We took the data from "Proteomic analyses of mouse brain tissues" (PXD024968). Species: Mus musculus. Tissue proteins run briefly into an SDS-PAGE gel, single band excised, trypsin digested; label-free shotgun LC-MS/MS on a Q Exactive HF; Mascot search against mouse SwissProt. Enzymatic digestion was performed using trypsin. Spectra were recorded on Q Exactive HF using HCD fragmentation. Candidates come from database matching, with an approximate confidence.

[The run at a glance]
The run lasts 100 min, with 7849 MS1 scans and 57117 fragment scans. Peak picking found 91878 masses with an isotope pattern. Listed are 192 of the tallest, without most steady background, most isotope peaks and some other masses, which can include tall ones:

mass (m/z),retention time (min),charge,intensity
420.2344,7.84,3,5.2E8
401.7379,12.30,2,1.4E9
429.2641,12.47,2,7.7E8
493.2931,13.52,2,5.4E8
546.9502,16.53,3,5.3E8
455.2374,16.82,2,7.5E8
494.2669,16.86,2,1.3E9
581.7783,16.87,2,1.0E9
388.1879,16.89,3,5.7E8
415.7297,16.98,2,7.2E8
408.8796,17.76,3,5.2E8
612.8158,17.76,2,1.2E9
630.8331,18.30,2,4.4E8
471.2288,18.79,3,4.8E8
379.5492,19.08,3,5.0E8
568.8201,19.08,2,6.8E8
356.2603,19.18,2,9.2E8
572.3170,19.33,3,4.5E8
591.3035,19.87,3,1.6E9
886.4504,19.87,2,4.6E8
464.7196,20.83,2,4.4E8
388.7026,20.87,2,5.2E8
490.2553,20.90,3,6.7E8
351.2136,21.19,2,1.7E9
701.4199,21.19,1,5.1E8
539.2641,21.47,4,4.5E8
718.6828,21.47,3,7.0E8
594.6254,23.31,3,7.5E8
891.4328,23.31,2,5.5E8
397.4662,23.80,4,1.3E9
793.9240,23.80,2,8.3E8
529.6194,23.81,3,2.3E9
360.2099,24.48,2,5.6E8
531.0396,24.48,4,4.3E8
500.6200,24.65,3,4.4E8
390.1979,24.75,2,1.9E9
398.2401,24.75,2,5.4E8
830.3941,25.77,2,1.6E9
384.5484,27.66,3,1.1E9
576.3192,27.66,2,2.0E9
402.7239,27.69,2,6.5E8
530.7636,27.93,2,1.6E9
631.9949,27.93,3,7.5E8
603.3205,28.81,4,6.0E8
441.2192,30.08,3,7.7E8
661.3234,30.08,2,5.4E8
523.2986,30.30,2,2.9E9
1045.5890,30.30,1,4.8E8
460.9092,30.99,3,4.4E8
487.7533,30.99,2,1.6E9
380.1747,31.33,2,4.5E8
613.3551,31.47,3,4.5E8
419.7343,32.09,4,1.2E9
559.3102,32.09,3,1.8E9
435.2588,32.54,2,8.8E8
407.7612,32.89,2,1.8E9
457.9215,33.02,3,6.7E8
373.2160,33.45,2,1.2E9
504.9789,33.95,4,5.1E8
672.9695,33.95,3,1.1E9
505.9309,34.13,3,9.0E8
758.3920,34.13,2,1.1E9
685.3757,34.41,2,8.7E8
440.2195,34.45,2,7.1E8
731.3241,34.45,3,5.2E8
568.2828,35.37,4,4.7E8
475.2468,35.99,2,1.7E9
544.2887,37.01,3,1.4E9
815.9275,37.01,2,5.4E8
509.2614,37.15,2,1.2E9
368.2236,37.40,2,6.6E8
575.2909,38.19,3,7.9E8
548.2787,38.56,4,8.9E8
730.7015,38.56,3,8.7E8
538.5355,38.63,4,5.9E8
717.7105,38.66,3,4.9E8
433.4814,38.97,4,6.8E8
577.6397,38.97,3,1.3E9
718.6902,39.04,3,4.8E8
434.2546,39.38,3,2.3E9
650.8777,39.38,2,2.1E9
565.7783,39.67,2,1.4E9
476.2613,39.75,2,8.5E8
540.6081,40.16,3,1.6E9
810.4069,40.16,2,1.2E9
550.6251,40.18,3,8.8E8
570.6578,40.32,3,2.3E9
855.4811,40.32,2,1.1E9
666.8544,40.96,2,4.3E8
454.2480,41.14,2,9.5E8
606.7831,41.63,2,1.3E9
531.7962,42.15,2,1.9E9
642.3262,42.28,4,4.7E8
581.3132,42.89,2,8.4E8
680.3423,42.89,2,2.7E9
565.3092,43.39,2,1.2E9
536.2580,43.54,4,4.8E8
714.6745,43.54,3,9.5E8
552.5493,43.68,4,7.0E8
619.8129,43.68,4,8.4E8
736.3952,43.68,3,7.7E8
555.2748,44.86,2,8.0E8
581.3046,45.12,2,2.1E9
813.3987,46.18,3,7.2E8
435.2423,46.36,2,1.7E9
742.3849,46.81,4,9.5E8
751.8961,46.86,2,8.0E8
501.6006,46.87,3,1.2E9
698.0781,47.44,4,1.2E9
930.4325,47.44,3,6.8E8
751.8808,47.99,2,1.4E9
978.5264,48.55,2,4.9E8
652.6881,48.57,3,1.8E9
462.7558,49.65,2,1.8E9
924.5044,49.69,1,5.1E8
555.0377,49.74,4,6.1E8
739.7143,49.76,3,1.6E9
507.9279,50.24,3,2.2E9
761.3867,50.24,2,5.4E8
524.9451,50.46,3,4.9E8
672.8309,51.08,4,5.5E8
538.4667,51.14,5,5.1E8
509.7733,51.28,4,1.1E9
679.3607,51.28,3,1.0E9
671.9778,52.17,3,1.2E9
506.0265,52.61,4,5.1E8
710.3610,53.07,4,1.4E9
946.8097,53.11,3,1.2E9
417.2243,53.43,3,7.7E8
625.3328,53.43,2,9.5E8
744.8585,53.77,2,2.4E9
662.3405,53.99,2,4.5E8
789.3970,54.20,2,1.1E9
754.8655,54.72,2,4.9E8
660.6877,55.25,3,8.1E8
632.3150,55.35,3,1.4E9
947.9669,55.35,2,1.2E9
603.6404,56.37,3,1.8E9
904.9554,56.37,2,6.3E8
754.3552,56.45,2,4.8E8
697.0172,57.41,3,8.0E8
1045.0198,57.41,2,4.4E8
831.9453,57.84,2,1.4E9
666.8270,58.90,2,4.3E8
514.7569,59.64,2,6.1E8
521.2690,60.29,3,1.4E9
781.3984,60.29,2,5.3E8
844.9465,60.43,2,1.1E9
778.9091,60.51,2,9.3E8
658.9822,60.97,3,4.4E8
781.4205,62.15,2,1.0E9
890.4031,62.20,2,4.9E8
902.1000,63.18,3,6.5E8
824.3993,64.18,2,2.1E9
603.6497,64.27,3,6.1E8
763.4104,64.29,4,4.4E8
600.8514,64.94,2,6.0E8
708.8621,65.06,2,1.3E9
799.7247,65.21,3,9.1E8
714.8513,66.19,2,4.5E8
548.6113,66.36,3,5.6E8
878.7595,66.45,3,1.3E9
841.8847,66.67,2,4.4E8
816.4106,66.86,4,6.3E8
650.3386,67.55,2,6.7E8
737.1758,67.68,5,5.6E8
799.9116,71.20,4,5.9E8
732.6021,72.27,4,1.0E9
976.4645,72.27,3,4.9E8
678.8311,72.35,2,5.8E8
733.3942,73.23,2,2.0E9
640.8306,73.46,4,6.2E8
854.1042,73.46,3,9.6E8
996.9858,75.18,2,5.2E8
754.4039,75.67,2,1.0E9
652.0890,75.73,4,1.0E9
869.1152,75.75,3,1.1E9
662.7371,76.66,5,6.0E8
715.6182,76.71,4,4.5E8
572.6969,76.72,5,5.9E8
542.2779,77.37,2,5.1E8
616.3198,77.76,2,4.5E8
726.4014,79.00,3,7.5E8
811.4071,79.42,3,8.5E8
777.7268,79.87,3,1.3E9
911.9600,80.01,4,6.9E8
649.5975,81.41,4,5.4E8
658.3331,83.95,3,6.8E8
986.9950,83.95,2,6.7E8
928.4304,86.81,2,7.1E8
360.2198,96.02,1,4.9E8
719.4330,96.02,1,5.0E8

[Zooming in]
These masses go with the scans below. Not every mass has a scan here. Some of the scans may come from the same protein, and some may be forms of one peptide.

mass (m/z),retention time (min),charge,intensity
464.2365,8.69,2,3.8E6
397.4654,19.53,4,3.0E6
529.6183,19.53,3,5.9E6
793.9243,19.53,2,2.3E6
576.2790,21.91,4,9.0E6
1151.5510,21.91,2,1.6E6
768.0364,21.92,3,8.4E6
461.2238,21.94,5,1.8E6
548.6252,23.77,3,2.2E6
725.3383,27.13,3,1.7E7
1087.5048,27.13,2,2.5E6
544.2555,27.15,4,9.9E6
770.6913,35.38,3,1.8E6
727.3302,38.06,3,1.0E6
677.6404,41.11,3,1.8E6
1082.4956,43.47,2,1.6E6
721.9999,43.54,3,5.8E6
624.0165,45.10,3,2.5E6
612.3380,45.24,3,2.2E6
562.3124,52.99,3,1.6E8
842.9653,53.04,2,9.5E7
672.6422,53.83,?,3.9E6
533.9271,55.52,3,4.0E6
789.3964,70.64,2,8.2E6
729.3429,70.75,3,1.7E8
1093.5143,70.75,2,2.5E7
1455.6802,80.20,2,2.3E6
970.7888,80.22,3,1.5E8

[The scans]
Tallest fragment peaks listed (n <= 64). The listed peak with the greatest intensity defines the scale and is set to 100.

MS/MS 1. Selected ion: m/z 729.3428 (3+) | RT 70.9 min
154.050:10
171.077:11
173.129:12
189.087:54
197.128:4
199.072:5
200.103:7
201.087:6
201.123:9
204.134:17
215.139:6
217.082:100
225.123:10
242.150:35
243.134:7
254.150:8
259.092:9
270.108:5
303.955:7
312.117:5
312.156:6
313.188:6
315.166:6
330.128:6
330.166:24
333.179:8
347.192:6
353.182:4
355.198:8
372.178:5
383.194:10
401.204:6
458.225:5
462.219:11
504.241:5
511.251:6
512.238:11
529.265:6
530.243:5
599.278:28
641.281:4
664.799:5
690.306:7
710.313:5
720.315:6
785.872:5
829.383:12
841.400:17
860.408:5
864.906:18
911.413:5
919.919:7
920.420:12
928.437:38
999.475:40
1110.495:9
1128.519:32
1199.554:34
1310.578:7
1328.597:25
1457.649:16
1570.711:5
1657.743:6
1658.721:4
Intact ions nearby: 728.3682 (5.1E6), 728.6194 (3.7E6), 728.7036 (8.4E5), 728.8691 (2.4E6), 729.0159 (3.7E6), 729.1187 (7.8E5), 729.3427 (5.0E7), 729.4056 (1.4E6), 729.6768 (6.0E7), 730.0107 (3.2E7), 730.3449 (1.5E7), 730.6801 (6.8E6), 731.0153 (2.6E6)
Peak labels: {"173.129": "SL-28 internal", "189.087": "a2", "199.072": "b2-18", "200.103": "QA internal", "201.087": "EA internal", "201.123": "SL internal", "204.134": "y2", "215.139": "EL-28 internal", "217.082": "b2", "225.123": "EL-18 internal", "242.150": "LQ internal", "243.134": "EL internal", "259.092": "EE internal", "312.117": "EEA-18 internal", "312.156": "b3-18", "313.188": "LQA internal", "315.166": "y3-18", "330.128": "EEA internal", "330.166": "b3", "333.179": "y3", "372.178": "LEE internal", "401.204": "ASLE internal", "458.225": "b4", "462.219": "y4", "511.251": "b5-18", "512.238": "b5-17", "529.265": "b5", "599.278": "y5", "664.799": "y12^2", "710.313": "y6-18", "720.315": "y13-18^2", "785.872": "y14^2", "829.383": "y15^2", "841.400": "y7", "864.906": "y16^2", "911.413": "y8-17", "919.919": "y17-18^2", "920.420": "y17-17^2", "928.437": "y8", "999.475": "y9", "1110.495": "y10-18", "1128.519": "y10", "1199.554": "y11", "1310.578": "y12-18", "1328.597": "y12", "1457.649": "y13", "1570.711": "y14", "1657.743": "y15"}
Match: SELQASLEEAEASLEHEEGK
Confidence in the match: 0.99
Protein: Myosin-4 (Myh4, Q5SX39)

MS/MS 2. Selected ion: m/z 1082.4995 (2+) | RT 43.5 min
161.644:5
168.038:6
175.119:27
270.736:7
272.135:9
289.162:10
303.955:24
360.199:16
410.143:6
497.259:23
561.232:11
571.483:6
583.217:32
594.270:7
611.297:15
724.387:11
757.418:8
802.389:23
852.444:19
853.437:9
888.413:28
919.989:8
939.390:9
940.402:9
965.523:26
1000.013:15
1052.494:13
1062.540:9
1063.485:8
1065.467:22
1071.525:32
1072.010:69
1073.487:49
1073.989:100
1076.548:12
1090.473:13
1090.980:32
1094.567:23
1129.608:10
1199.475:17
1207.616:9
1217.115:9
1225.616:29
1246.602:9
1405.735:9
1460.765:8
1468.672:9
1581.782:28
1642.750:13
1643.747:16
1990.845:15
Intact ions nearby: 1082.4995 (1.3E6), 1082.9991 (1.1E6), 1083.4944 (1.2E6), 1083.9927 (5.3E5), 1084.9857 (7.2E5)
Peak labels: {"175.119": "y1", "272.135": "y2-17", "289.162": "y2", "360.199": "y3", "497.259": "y4", "583.217": "b5", "594.270": "y5-17", "611.297": "y5", "724.387": "y6", "852.444": "y7", "939.390": "b8", "940.402": "b8 13C", "965.523": "y8", "1073.487": "parent-18^2", "1073.989": "parent-17^2", "1076.548": "y9-18", "1094.567": "y9", "1199.475": "b10", "1207.616": "y10-18", "1225.616": "y10", "1581.782": "y13"}
Match: KMEGDLNEMEIQLNHANR with a sodium ion in place of a proton (+21.982 Da); the site is not settled
Confidence in the match: 0.90
Protein: Myosin-4 (Myh4, Q5SX39) (or a close relative)

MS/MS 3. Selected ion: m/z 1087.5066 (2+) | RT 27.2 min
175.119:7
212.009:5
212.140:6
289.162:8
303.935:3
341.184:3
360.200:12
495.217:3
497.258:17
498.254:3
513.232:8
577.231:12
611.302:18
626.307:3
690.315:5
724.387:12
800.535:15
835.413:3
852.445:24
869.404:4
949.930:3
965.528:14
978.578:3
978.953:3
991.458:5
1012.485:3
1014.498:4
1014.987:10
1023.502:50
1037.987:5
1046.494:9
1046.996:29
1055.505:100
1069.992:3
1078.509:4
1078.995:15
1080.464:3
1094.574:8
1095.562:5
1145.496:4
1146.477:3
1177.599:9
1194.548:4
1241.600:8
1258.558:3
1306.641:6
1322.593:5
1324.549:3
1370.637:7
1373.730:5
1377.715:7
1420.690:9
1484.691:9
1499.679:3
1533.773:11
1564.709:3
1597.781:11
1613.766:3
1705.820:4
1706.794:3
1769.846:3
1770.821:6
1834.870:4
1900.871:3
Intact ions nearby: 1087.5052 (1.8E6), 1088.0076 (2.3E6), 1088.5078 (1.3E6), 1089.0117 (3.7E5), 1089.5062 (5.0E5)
Compared with scan 2, this peptide measures about 10.01 Da heavier. Recurring here: scan 2's y2, y3, y4, y5, y6, y7, y8 and y9.
Peak labels: {"175.119": "y1", "212.140": "b2-64", "289.162": "y2", "341.184": "b3-64", "360.200": "y3", "497.258": "y4", "513.232": "b5-64", "577.231": "b5", "611.302": "y5", "690.315": "b6", "724.387": "y6", "835.413": "y7-17", "852.445": "y7", "869.404": "b8-64", "949.930": "y16^2", "965.528": "y8", "1055.505": "parent-64^2", "1078.509": "parent-18^2", "1078.995": "parent-17^2", "1094.574": "y9", "1241.600": "y10", "1258.558": "b11-64", "1370.637": "y11", "1420.690": "y12-64", "1484.691": "y12", "1533.773": "y13-64", "1597.781": "y13", "1705.820": "y15-64", "1769.846": "y15", "1834.870": "y16-64"}
Match: KM[Oxidation]EGDLNEM[Oxidation]EIQLNHANR
Confidence in the match: 0.99
Protein: Myosin-4 (Myh4, Q5SX39) (or a close relative)

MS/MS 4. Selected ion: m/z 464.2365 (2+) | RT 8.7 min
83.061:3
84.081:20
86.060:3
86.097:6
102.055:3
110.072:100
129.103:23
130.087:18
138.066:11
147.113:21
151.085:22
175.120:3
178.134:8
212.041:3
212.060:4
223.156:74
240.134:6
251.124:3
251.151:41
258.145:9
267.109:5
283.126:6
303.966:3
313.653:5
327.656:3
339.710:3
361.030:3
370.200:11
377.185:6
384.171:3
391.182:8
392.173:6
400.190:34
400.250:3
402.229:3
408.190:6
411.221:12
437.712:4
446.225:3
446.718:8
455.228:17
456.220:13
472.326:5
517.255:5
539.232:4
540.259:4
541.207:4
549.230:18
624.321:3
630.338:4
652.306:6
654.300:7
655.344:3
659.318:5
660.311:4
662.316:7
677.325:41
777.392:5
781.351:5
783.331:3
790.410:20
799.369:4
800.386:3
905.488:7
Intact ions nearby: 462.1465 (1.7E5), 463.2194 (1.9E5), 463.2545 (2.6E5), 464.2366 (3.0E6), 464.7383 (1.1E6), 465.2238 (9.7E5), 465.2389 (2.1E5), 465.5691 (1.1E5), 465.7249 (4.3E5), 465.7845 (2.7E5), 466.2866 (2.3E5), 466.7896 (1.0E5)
Peak labels: {"84.081": "imm. K-17", "86.097": "imm. L/I", "102.055": "imm. E", "110.072": "imm. H", "129.103": "y1-18", "130.087": "y1-17", "147.113": "y1", "223.156": "a2", "251.151": "b2", "267.109": "HE internal", "370.200": "b3-18", "391.182": "b6^2", "411.221": "y3", "455.228": "parent-18^2", "517.255": "b4", "540.259": "y4", "630.338": "b5", "659.318": "y5-18", "677.325": "y5", "781.351": "b6", "790.410": "y6"}
Match: HIHELEK + a sodium ion in place of a proton (+21.982 Da) (site open)
Confidence in the match: 0.90
Protein: Myosin-4 (Myh4, Q5SX39) (or a close relative)

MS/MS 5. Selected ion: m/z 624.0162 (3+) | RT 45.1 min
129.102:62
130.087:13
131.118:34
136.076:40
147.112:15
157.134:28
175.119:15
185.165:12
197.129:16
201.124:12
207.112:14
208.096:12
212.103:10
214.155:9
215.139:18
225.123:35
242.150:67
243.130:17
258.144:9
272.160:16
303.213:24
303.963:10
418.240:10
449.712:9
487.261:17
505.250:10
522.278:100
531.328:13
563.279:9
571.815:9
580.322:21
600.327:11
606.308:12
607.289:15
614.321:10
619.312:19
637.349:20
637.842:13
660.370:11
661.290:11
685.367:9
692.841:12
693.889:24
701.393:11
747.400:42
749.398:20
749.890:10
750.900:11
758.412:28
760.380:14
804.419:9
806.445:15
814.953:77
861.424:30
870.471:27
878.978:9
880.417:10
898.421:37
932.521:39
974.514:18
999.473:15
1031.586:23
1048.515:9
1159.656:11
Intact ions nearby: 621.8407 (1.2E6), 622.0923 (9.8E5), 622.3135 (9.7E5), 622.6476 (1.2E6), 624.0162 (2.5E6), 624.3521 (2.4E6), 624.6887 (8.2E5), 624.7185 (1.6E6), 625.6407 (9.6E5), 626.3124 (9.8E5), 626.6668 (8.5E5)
Peak labels: {"129.102": "y1-18", "130.087": "y1-17", "147.112": "y1", "214.155": "a2", "225.123": "b2-17", "242.150": "b2", "303.213": "y2", "418.240": "y3", "531.328": "y4", "571.815": "y9-17^2", "580.322": "y9^2", "637.349": "y10^2", "660.370": "y5", "685.367": "y11-17^2", "693.889": "y11^2", "747.400": "y6", "749.398": "y12-18^2", "749.890": "y12-17^2", "758.412": "y12^2", "806.445": "y13-17^2", "814.953": "y13^2", "870.471": "y14-17^2", "878.978": "y14^2", "932.521": "y7", "1031.586": "y8", "1159.656": "y9"}
Match: IQLELNQVK[Carbamidomethyl]SEIDRK
Confidence in the match: 0.75
Other candidates: another sequence or form - 0.25
Protein: Myosin-4 (Myh4, Q5SX39) (or a close relative), if the peptide is right

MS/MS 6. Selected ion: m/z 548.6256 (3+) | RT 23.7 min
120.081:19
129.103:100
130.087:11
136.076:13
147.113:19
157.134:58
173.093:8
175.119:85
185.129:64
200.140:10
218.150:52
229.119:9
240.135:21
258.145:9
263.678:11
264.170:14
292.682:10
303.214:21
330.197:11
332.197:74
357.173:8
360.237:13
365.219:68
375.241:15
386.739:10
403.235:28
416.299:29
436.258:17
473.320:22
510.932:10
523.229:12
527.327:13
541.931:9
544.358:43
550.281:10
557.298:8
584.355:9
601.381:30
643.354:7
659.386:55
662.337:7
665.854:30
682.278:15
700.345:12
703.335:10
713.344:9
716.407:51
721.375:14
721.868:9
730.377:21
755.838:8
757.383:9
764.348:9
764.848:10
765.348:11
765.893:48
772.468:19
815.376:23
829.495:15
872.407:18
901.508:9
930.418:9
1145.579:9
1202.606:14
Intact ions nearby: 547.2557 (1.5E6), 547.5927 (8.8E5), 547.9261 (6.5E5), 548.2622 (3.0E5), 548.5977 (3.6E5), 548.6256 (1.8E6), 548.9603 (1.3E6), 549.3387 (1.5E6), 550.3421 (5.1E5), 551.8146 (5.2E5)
Peak labels: -
Match: no peptide assigned

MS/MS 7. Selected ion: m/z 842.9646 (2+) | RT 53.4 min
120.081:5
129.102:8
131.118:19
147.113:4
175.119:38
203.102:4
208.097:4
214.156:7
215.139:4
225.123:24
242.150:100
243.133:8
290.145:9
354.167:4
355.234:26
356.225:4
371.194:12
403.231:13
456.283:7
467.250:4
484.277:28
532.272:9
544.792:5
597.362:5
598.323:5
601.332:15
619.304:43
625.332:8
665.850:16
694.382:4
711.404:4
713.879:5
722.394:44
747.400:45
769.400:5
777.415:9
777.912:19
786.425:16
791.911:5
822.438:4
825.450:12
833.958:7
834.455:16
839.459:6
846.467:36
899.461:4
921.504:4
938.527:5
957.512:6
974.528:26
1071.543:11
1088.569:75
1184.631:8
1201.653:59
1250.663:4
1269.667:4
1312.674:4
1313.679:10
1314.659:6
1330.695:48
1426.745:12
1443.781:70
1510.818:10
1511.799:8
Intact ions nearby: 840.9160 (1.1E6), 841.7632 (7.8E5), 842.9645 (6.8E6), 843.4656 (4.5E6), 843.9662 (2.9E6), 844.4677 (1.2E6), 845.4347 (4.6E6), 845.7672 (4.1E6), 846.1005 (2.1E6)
Peak labels: {"175.119": "y1", "214.156": "a2", "215.139": "LE-28 internal", "225.123": "b2-17", "242.150": "b2", "243.133": "LE internal", "290.145": "y2", "355.234": "b3", "371.194": "QLE internal", "403.231": "y3", "456.283": "a4", "467.250": "b4-17", "484.277": "b4", "532.272": "y4", "544.792": "y9^2", "597.362": "b5", "601.332": "y10^2", "619.304": "y5", "665.850": "y11^2", "694.382": "b6-17", "711.404": "b6", "713.879": "y12-17^2", "722.394": "y12^2", "747.400": "y6", "777.415": "y13-18^2", "777.912": "y13-17^2", "786.425": "y13^2", "822.438": "b7-17", "833.958": "parent-18^2", "834.455": "parent-17^2", "839.459": "b7", "846.467": "y7", "921.504": "b8-17", "938.527": "b8", "974.528": "y8", "1071.543": "y9-17", "1088.569": "y9", "1184.631": "y10-17", "1201.653": "y10", "1312.674": "y11-18", "1313.679": "y11-17", "1330.695": "y11", "1426.745": "y12-17", "1443.781": "y12", "1510.818": "b13"}
Match: IQLELNQVKSEIDR
Confidence in the match: 0.99
Protein: Myosin-4 (Myh4, Q5SX39) (or a close relative)

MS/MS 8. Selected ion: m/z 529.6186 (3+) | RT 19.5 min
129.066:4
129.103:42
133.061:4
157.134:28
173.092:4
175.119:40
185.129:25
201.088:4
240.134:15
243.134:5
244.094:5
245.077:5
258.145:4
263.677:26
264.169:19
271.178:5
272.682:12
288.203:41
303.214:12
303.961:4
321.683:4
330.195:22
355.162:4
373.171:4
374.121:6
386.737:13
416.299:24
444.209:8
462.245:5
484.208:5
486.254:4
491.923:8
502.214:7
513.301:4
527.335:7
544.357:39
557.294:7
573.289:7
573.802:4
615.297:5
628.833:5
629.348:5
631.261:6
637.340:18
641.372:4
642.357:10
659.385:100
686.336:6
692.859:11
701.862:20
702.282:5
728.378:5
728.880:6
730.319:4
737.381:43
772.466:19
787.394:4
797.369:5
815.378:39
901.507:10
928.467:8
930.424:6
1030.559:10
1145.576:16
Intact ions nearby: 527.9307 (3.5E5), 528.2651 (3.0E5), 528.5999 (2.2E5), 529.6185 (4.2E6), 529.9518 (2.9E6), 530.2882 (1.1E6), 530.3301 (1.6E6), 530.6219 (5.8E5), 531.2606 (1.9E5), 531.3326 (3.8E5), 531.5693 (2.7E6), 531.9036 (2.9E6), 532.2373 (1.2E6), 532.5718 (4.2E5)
Peak labels: {"157.134": "a2", "173.092": "AE-28 internal", "175.119": "y1", "185.129": "b2", "201.088": "AE internal", "240.134": "EK-18 internal", "243.134": "EI internal", "244.094": "DQ internal", "245.077": "DE internal", "258.145": "EK internal", "264.169": "y4-17^2", "272.682": "y4^2", "303.214": "y2", "321.683": "y5-17^2", "330.195": "y5^2", "355.162": "EKD-18 internal", "373.171": "EKD internal", "374.121": "DEE internal", "386.737": "y6^2", "416.299": "y3", "444.209": "AEKD internal", "491.923": "y12^3", "502.214": "EKDE internal", "527.335": "y4-17", "544.357": "y4", "557.294": "b5", "573.289": "y9^2", "628.833": "y10-17^2", "637.340": "y10^2", "641.372": "y5-18", "642.357": "y5-17", "659.385": "y5", "686.336": "b6", "692.859": "y11-18^2", "701.862": "y11^2", "728.378": "y12-18^2", "728.880": "y12-18^2 13C", "737.381": "y12^2", "772.466": "y6", "797.369": "b7-18", "815.378": "b7", "901.507": "y7", "928.467": "b8", "1030.559": "y8", "1145.576": "y9"}
Match: IAEKDEEIDQLKR
Confidence in the match: 0.99
Protein: Myosin-4 (Myh4, Q5SX39) (or a close relative)

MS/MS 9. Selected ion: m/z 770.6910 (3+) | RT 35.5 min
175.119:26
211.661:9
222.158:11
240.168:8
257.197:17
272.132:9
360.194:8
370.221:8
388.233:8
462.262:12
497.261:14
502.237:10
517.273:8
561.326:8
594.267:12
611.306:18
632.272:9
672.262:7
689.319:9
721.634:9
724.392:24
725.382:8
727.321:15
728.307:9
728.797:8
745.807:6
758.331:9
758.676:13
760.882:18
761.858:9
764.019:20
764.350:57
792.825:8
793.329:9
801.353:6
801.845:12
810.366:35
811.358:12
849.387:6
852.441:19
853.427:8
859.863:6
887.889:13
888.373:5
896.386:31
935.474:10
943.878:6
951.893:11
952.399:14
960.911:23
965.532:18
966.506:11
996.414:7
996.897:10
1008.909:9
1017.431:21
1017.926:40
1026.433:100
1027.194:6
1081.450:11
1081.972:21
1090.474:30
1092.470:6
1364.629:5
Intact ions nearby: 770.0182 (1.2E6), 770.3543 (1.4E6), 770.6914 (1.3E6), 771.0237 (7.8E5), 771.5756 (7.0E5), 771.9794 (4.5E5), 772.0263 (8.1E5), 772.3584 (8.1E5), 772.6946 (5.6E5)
Relative to scan 3, the neutral mass is about 136.05 Da heavier. Shared peaks include that scan's y1, y3, y4, y5, y6, y7 and y8.
Peak labels: {"175.119": "y1", "240.168": "b2-17", "257.197": "b2", "272.132": "y2-17", "360.194": "y3", "370.221": "b3-18", "388.233": "b3", "497.261": "y4", "517.273": "b4", "594.267": "y5-17", "611.306": "y5", "689.319": "b6", "724.392": "y6", "811.358": "y13^2", "852.441": "y7", "859.863": "y14-18^2", "888.373": "y15-18^2", "965.532": "y8"}
Match: KKMEGDLNEM[Oxidation]EIQLNHANR plus an aluminium ion in place of three protons (+23.958 Da), site not determined
Confidence in the match: 0.90
Protein: Myosin-4 (Myh4, Q5SX39) (or a close relative)

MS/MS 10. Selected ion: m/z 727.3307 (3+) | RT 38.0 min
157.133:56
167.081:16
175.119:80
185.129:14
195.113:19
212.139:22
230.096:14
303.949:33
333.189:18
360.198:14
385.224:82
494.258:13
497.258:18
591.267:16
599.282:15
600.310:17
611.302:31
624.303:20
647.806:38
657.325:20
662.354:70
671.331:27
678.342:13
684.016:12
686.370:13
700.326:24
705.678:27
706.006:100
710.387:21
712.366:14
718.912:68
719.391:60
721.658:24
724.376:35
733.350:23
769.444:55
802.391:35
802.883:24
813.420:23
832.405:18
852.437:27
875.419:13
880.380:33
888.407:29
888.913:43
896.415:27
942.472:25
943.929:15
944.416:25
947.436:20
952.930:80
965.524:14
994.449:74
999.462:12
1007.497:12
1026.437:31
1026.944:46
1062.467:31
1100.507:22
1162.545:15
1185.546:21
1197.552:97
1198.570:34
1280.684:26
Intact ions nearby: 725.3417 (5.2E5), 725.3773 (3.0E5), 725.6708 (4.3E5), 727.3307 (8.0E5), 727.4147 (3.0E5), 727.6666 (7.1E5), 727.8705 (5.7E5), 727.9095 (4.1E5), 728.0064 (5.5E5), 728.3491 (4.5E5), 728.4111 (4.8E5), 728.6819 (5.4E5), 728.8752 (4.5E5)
Against scan 3, this peptide measures about 5.97 Da heavier. The peaks in common include scan 3's y1, y3, y4, y5, y6, y7 and y8. Shifted by that mass, divided by the ion's charge: scan 3's y16^2 to 952.930.
Peak labels: {"175.119": "y1", "212.139": "b2-64", "360.198": "y3", "497.258": "y4", "611.302": "y5", "624.303": "y10^2", "721.658": "parent-17^3", "724.376": "y6", "802.391": "y13^2", "852.437": "y7", "888.407": "y15^2", "888.913": "y15^2 13C", "943.929": "y16-18^2", "944.416": "y16-17^2", "952.930": "y16^2", "965.524": "y8", "994.449": "b17-18^2", "1026.437": "y17^2", "1026.944": "y17^2 13C"}
Match: KM[Oxidation]EGDLNEMEIQLNHANR and a sodium ion in place of a proton (+21.982 Da), position not fixed by the fragments
Confidence in the match: 0.90
Protein: Myosin-4 (Myh4, Q5SX39) (or a close relative)

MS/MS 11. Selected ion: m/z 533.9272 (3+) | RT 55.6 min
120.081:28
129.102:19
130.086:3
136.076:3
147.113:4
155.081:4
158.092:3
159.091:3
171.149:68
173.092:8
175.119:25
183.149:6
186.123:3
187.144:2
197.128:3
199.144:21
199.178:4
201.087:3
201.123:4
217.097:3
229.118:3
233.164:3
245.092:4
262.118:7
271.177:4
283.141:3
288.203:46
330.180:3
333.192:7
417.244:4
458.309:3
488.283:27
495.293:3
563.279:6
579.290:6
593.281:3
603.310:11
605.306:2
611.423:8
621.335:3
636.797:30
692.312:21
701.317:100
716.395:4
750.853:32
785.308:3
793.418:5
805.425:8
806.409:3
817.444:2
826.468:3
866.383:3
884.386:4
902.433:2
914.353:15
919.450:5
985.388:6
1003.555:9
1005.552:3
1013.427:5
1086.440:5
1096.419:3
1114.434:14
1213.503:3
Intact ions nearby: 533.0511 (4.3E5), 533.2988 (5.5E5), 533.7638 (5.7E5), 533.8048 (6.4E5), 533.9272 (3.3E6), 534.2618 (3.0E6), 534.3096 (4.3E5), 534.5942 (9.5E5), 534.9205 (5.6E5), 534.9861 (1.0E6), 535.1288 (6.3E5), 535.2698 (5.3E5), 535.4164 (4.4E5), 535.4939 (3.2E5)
Peak labels: -
Match: none found

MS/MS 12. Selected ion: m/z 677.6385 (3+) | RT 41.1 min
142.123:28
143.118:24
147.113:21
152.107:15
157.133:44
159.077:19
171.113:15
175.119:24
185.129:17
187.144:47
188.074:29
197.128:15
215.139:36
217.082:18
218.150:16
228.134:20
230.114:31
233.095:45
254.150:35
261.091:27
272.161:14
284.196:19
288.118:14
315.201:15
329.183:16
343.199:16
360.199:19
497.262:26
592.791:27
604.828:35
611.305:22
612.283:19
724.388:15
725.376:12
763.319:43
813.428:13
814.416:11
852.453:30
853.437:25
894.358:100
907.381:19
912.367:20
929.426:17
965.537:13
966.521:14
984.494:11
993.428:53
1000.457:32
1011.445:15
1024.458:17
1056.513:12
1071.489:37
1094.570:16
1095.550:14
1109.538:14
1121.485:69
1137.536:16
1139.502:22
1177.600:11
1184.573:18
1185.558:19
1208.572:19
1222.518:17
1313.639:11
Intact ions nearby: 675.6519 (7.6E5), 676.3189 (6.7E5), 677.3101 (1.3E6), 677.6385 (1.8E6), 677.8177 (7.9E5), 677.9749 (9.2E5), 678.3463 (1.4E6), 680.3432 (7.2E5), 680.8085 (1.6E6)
Peak labels: {"175.119": "y1", "233.095": "a2", "261.091": "b2", "360.199": "y3", "497.262": "y4", "611.305": "y5", "724.388": "y6", "852.453": "y7", "965.537": "y8", "1094.570": "y9"}
Match: MEGDLNEM[Oxidation]EIQLNHANR at M+1
Confidence in the match: 0.45
Other candidates: MEGDLN[Deamidated]EM[Oxidation]EIQLNHANR - 0.25; MEGDLNEM[Oxidation]EIQ[Deamidated]LNHANR - 0.10; MEGDLNEM[Oxidation]EIQLN[Deamidated]HANR - 0.05; another sequence or form - 0.15
Protein: Myosin-4 (Myh4, Q5SX39) (or a close relative)

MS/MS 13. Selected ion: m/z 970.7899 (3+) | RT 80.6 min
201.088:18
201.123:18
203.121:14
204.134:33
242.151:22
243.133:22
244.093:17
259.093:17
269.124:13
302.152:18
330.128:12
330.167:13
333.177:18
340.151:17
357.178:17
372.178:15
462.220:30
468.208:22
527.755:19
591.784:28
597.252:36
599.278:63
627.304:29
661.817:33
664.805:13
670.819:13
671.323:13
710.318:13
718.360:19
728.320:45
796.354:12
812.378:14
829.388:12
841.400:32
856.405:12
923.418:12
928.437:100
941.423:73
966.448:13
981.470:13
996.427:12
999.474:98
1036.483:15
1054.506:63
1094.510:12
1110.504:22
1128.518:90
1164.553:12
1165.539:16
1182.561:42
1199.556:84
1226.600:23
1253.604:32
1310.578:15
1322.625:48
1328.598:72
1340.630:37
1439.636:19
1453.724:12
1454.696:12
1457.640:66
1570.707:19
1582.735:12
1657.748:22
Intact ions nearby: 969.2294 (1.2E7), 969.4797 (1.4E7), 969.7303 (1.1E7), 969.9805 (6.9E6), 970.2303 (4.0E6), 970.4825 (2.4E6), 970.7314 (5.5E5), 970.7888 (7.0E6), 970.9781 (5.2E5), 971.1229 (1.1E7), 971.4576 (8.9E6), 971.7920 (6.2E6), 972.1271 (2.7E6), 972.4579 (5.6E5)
Relative to scan 1, this peptide measures about 724.34 Da heavier. Shared peaks include scan 1's y9, y10, y11, y12, y12^2, y13, y15 and y15^2. Moved by the same mass: scan 1's b2 to 941.423 (b8 here), b3 to 1054.506 (b9 here), b4 to 1182.561 (b10 here), b5 to 1253.604 (b11 here).
Peak labels: {"201.088": "EA internal", "201.123": "SL internal", "204.134": "y2", "242.151": "LQ internal", "243.133": "EL internal", "244.093": "DQ internal", "259.093": "EE internal", "330.128": "EEA internal", "330.167": "SEL internal", "333.177": "y3", "340.151": "b3", "357.178": "IDQ internal", "372.178": "LEE internal", "462.220": "y4", "468.208": "b4", "527.755": "b9^2", "591.784": "b10^2", "597.252": "b5", "599.278": "y5", "627.304": "b11^2", "661.817": "b12-18^2", "664.805": "y12^2", "670.819": "b12^2", "671.323": "b12^2 13C", "710.318": "y6-18", "718.360": "b13-18^2", "728.320": "y6", "812.378": "b7", "829.388": "y15^2", "841.400": "y7", "856.405": "b15^2", "923.418": "b8-18", "928.437": "y8", "941.423": "b8", "981.470": "y9-18", "999.474": "y9", "1054.506": "b9", "1110.504": "y10-18", "1128.518": "y10", "1164.553": "b10-18", "1165.539": "b10-17", "1182.561": "b10", "1199.556": "y11", "1253.604": "b11", "1310.578": "y12-18", "1322.625": "b12-18", "1328.598": "y12", "1340.630": "b12", "1439.636": "y13-18", "1453.724": "b13", "1457.640": "y13", "1657.748": "y15"}
Match: [Gln->pyro-Glu]-QIDQEKSELQASLEEAEASLEHEEGK
Confidence in the match: 0.99
Protein: Myosin-4 (Myh4, Q5SX39)

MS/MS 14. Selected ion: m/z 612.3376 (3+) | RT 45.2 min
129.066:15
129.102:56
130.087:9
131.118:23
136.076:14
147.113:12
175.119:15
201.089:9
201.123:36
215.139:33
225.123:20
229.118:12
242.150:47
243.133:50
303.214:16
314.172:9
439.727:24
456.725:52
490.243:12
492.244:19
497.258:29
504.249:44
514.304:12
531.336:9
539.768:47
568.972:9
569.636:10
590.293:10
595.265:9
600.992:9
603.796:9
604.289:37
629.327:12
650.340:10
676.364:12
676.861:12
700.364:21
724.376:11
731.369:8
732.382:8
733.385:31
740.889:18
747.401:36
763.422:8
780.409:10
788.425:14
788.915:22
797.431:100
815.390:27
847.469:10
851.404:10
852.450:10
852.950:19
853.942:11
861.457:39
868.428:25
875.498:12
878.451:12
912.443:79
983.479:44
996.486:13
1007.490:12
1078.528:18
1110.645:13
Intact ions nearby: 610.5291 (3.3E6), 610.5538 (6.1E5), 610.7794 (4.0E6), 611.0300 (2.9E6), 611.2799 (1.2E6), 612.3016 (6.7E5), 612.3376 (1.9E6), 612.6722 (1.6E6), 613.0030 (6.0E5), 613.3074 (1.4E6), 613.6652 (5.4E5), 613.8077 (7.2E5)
Compared with scan 7, the neutral mass is about 150.08 Da heavier. Shared peaks include that scan's b2. Shifted by that mass, divided by the ion's charge: scan 7's y11^2 to 740.889 (y12^2 here), y12^2 to 797.431 (y13^2 here).
Peak labels: {"129.102": "y1-18", "130.087": "y1-17", "147.113": "y1", "225.123": "b2-17", "242.150": "b2", "303.214": "y2", "492.244": "LE[Cation:Na]LN internal", "514.304": "y4-17", "732.382": "y12-17^2", "733.385": "b6", "740.889": "y12^2", "747.401": "y6", "788.425": "y13-18^2", "788.915": "y13-17^2", "797.431": "y13^2", "852.450": "y14-18^2", "852.950": "y14-17^2", "875.498": "y7"}
Match: IQLELNQVKSEIDRK and a sodium ion in place of a proton (+21.982 Da), position not fixed by the fragments
Confidence in the match: 0.90
Protein: Myosin-4 (Myh4, Q5SX39) (or a close relative)

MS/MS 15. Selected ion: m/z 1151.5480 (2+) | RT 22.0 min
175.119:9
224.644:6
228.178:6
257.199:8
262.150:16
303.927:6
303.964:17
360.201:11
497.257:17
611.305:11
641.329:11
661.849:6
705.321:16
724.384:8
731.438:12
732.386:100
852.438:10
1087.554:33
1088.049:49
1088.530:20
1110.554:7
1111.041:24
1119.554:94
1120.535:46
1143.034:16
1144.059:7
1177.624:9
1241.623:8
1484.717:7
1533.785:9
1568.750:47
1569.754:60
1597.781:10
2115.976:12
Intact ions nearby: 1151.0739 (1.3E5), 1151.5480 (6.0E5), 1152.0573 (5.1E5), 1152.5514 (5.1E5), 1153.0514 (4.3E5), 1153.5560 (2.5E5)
Relative to scan 9, the neutral mass is about 7.97 Da lighter. Shared peaks include that scan's b2, y1, y3, y4, y5, y6 and y7.
Peak labels: {"175.119": "y1", "257.199": "b2", "360.201": "y3", "497.257": "y4", "611.305": "y5", "641.329": "b6-64", "705.321": "b6", "724.384": "y6", "852.438": "y7", "1119.554": "parent-64^2", "1143.034": "parent-17^2", "1241.623": "y10", "1484.717": "y12", "1533.785": "y13-64", "1597.781": "y13"}
Match: KKM[Oxidation]EGDLNEM[Oxidation]EIQLNHANR
Confidence in the match: 0.99
Protein: Myosin-4 (Myh4, Q5SX39) (or a close relative)

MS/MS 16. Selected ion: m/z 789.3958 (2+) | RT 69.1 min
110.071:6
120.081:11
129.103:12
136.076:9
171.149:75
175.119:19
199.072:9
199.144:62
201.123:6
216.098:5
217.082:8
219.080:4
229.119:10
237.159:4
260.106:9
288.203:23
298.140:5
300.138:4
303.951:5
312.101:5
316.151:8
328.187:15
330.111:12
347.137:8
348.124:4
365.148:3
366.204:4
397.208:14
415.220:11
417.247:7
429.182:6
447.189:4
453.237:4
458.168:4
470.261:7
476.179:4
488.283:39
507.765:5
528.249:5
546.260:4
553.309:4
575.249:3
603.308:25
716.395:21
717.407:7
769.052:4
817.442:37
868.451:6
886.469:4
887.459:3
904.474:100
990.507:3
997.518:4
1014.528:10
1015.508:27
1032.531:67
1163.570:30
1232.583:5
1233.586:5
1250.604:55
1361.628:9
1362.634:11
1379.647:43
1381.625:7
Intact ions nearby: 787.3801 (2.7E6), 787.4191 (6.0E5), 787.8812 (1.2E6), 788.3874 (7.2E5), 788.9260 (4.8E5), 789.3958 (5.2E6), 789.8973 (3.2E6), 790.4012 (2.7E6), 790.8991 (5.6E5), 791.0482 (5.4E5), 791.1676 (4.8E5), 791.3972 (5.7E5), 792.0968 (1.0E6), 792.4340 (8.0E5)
Peak labels: {"171.149": "a2", "175.119": "y1", "199.072": "ES-18 internal", "199.144": "b2", "201.123": "VE-28 internal", "216.098": "QS internal", "217.082": "ES internal", "219.080": "SM internal", "229.119": "VE internal", "260.106": "MQ internal", "288.203": "y2", "298.140": "VES-18 internal", "316.151": "VES internal", "328.187": "b3", "330.111": "ESM-18 internal", "347.137": "SMQ internal", "348.124": "ESM internal", "397.208": "b4-18", "415.220": "b4", "417.247": "y3", "447.189": "VESM internal", "476.179": "ESMQ internal", "488.283": "y4", "507.765": "y9-18^2", "528.249": "b5-18", "546.260": "b5", "603.308": "y5", "716.395": "y6", "817.442": "y7", "886.469": "y8-18", "904.474": "y8", "1014.528": "y9-18", "1015.508": "y9-17", "1032.531": "y9", "1163.570": "y10", "1232.583": "y11-18", "1233.586": "y11-17", "1250.604": "y11", "1361.628": "y12-18", "1362.634": "y12-18 13C", "1379.647": "y12"}
Match: VVESMQSTLDAEIR
Confidence in the match: 0.99
Protein: Myosin-4 (Myh4, Q5SX39) (or a close relative)

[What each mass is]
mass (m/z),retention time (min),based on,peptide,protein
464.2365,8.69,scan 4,HIHELEK with a sodium ion in place of a proton (+21.982 Da) (unlocalised),Myh4 (or a close relative)
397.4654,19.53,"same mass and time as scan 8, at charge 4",IAEKDEEIDQLKR,Myh4 (or a close relative)
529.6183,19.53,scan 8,IAEKDEEIDQLKR,Myh4 (or a close relative)
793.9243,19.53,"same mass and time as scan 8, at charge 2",IAEKDEEIDQLKR,Myh4 (or a close relative)
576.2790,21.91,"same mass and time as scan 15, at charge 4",KKM[Oxidation]EGDLNEM[Oxidation]EIQLNHANR,Myh4 (or a close relative)
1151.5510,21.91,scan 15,KKM[Oxidation]EGDLNEM[Oxidation]EIQLNHANR,Myh4 (or a close relative)
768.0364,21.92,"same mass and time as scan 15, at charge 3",KKM[Oxidation]EGDLNEM[Oxidation]EIQLNHANR,Myh4 (or a close relative)
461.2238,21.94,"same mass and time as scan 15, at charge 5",KKM[Oxidation]EGDLNEM[Oxidation]EIQLNHANR,Myh4 (or a close relative)
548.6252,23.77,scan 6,no label,-
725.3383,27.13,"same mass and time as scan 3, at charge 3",KM[Oxidation]EGDLNEM[Oxidation]EIQLNHANR,Myh4 (or a close relative)
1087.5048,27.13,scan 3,KM[Oxidation]EGDLNEM[Oxidation]EIQLNHANR,Myh4 (or a close relative)
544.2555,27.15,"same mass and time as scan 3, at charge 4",KM[Oxidation]EGDLNEM[Oxidation]EIQLNHANR,Myh4 (or a close relative)
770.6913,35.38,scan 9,KKMEGDLNEM[Oxidation]EIQLNHANR with an aluminium ion in place of three protons (+23.958 Da); the site is not settled,Myh4 (or a close relative)
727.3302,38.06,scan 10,"KM[Oxidation]EGDLNEMEIQLNHANR and a sodium ion in place of a proton (+21.982 Da), position not fixed by the fragments",Myh4 (or a close relative)
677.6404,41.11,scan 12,MEGDLNEM[Oxidation]EIQLNHANR at M+1 (modification uncertain),Myh4 (or a close relative)
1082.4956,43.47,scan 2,KMEGDLNEMEIQLNHANR with a sodium ion in place of a proton (+21.982 Da) (unlocalised),Myh4 (or a close relative)
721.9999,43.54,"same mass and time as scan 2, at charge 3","KMEGDLNEMEIQLNHANR plus a sodium ion in place of a proton (+21.982 Da), site not determined",Myh4 (or a close relative)
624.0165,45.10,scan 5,IQLELNQVK[Carbamidomethyl]SEIDRK (uncertain),"Myh4 (or a close relative), if the peptide is right"
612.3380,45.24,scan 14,"IQLELNQVKSEIDRK, carrying a sodium ion in place of a proton (+21.982 Da) at an undetermined site",Myh4 (or a close relative)
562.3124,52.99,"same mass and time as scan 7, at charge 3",IQLELNQVKSEIDR,Myh4 (or a close relative)
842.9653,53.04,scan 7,IQLELNQVKSEIDR,Myh4 (or a close relative)
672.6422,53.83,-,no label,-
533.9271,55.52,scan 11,no label,-
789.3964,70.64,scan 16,VVESMQSTLDAEIR,Myh4 (or a close relative)
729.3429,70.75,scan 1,SELQASLEEAEASLEHEEGK,Myh4
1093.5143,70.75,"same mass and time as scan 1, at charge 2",SELQASLEEAEASLEHEEGK,Myh4
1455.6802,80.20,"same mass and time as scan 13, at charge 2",[Gln->pyro-Glu]-QIDQEKSELQASLEEAEASLEHEEGK,Myh4
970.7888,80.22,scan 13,[Gln->pyro-Glu]-QIDQEKSELQASLEEAEASLEHEEGK,Myh4

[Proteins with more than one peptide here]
- Scans 1, 2, 3, 4, 7, 8, 9, 10, 12, 13, 14, 15 and 16: 10 peptides of Myosin-4 (Myh4, Q5SX39). These scans cover residues 1526-1532, 1536-1561, 1565-1592, 1597-1610 and 1620-1638 of its 1939 residues. 8 of the peptides could also come from a close relative. Scan 5 may belong here too.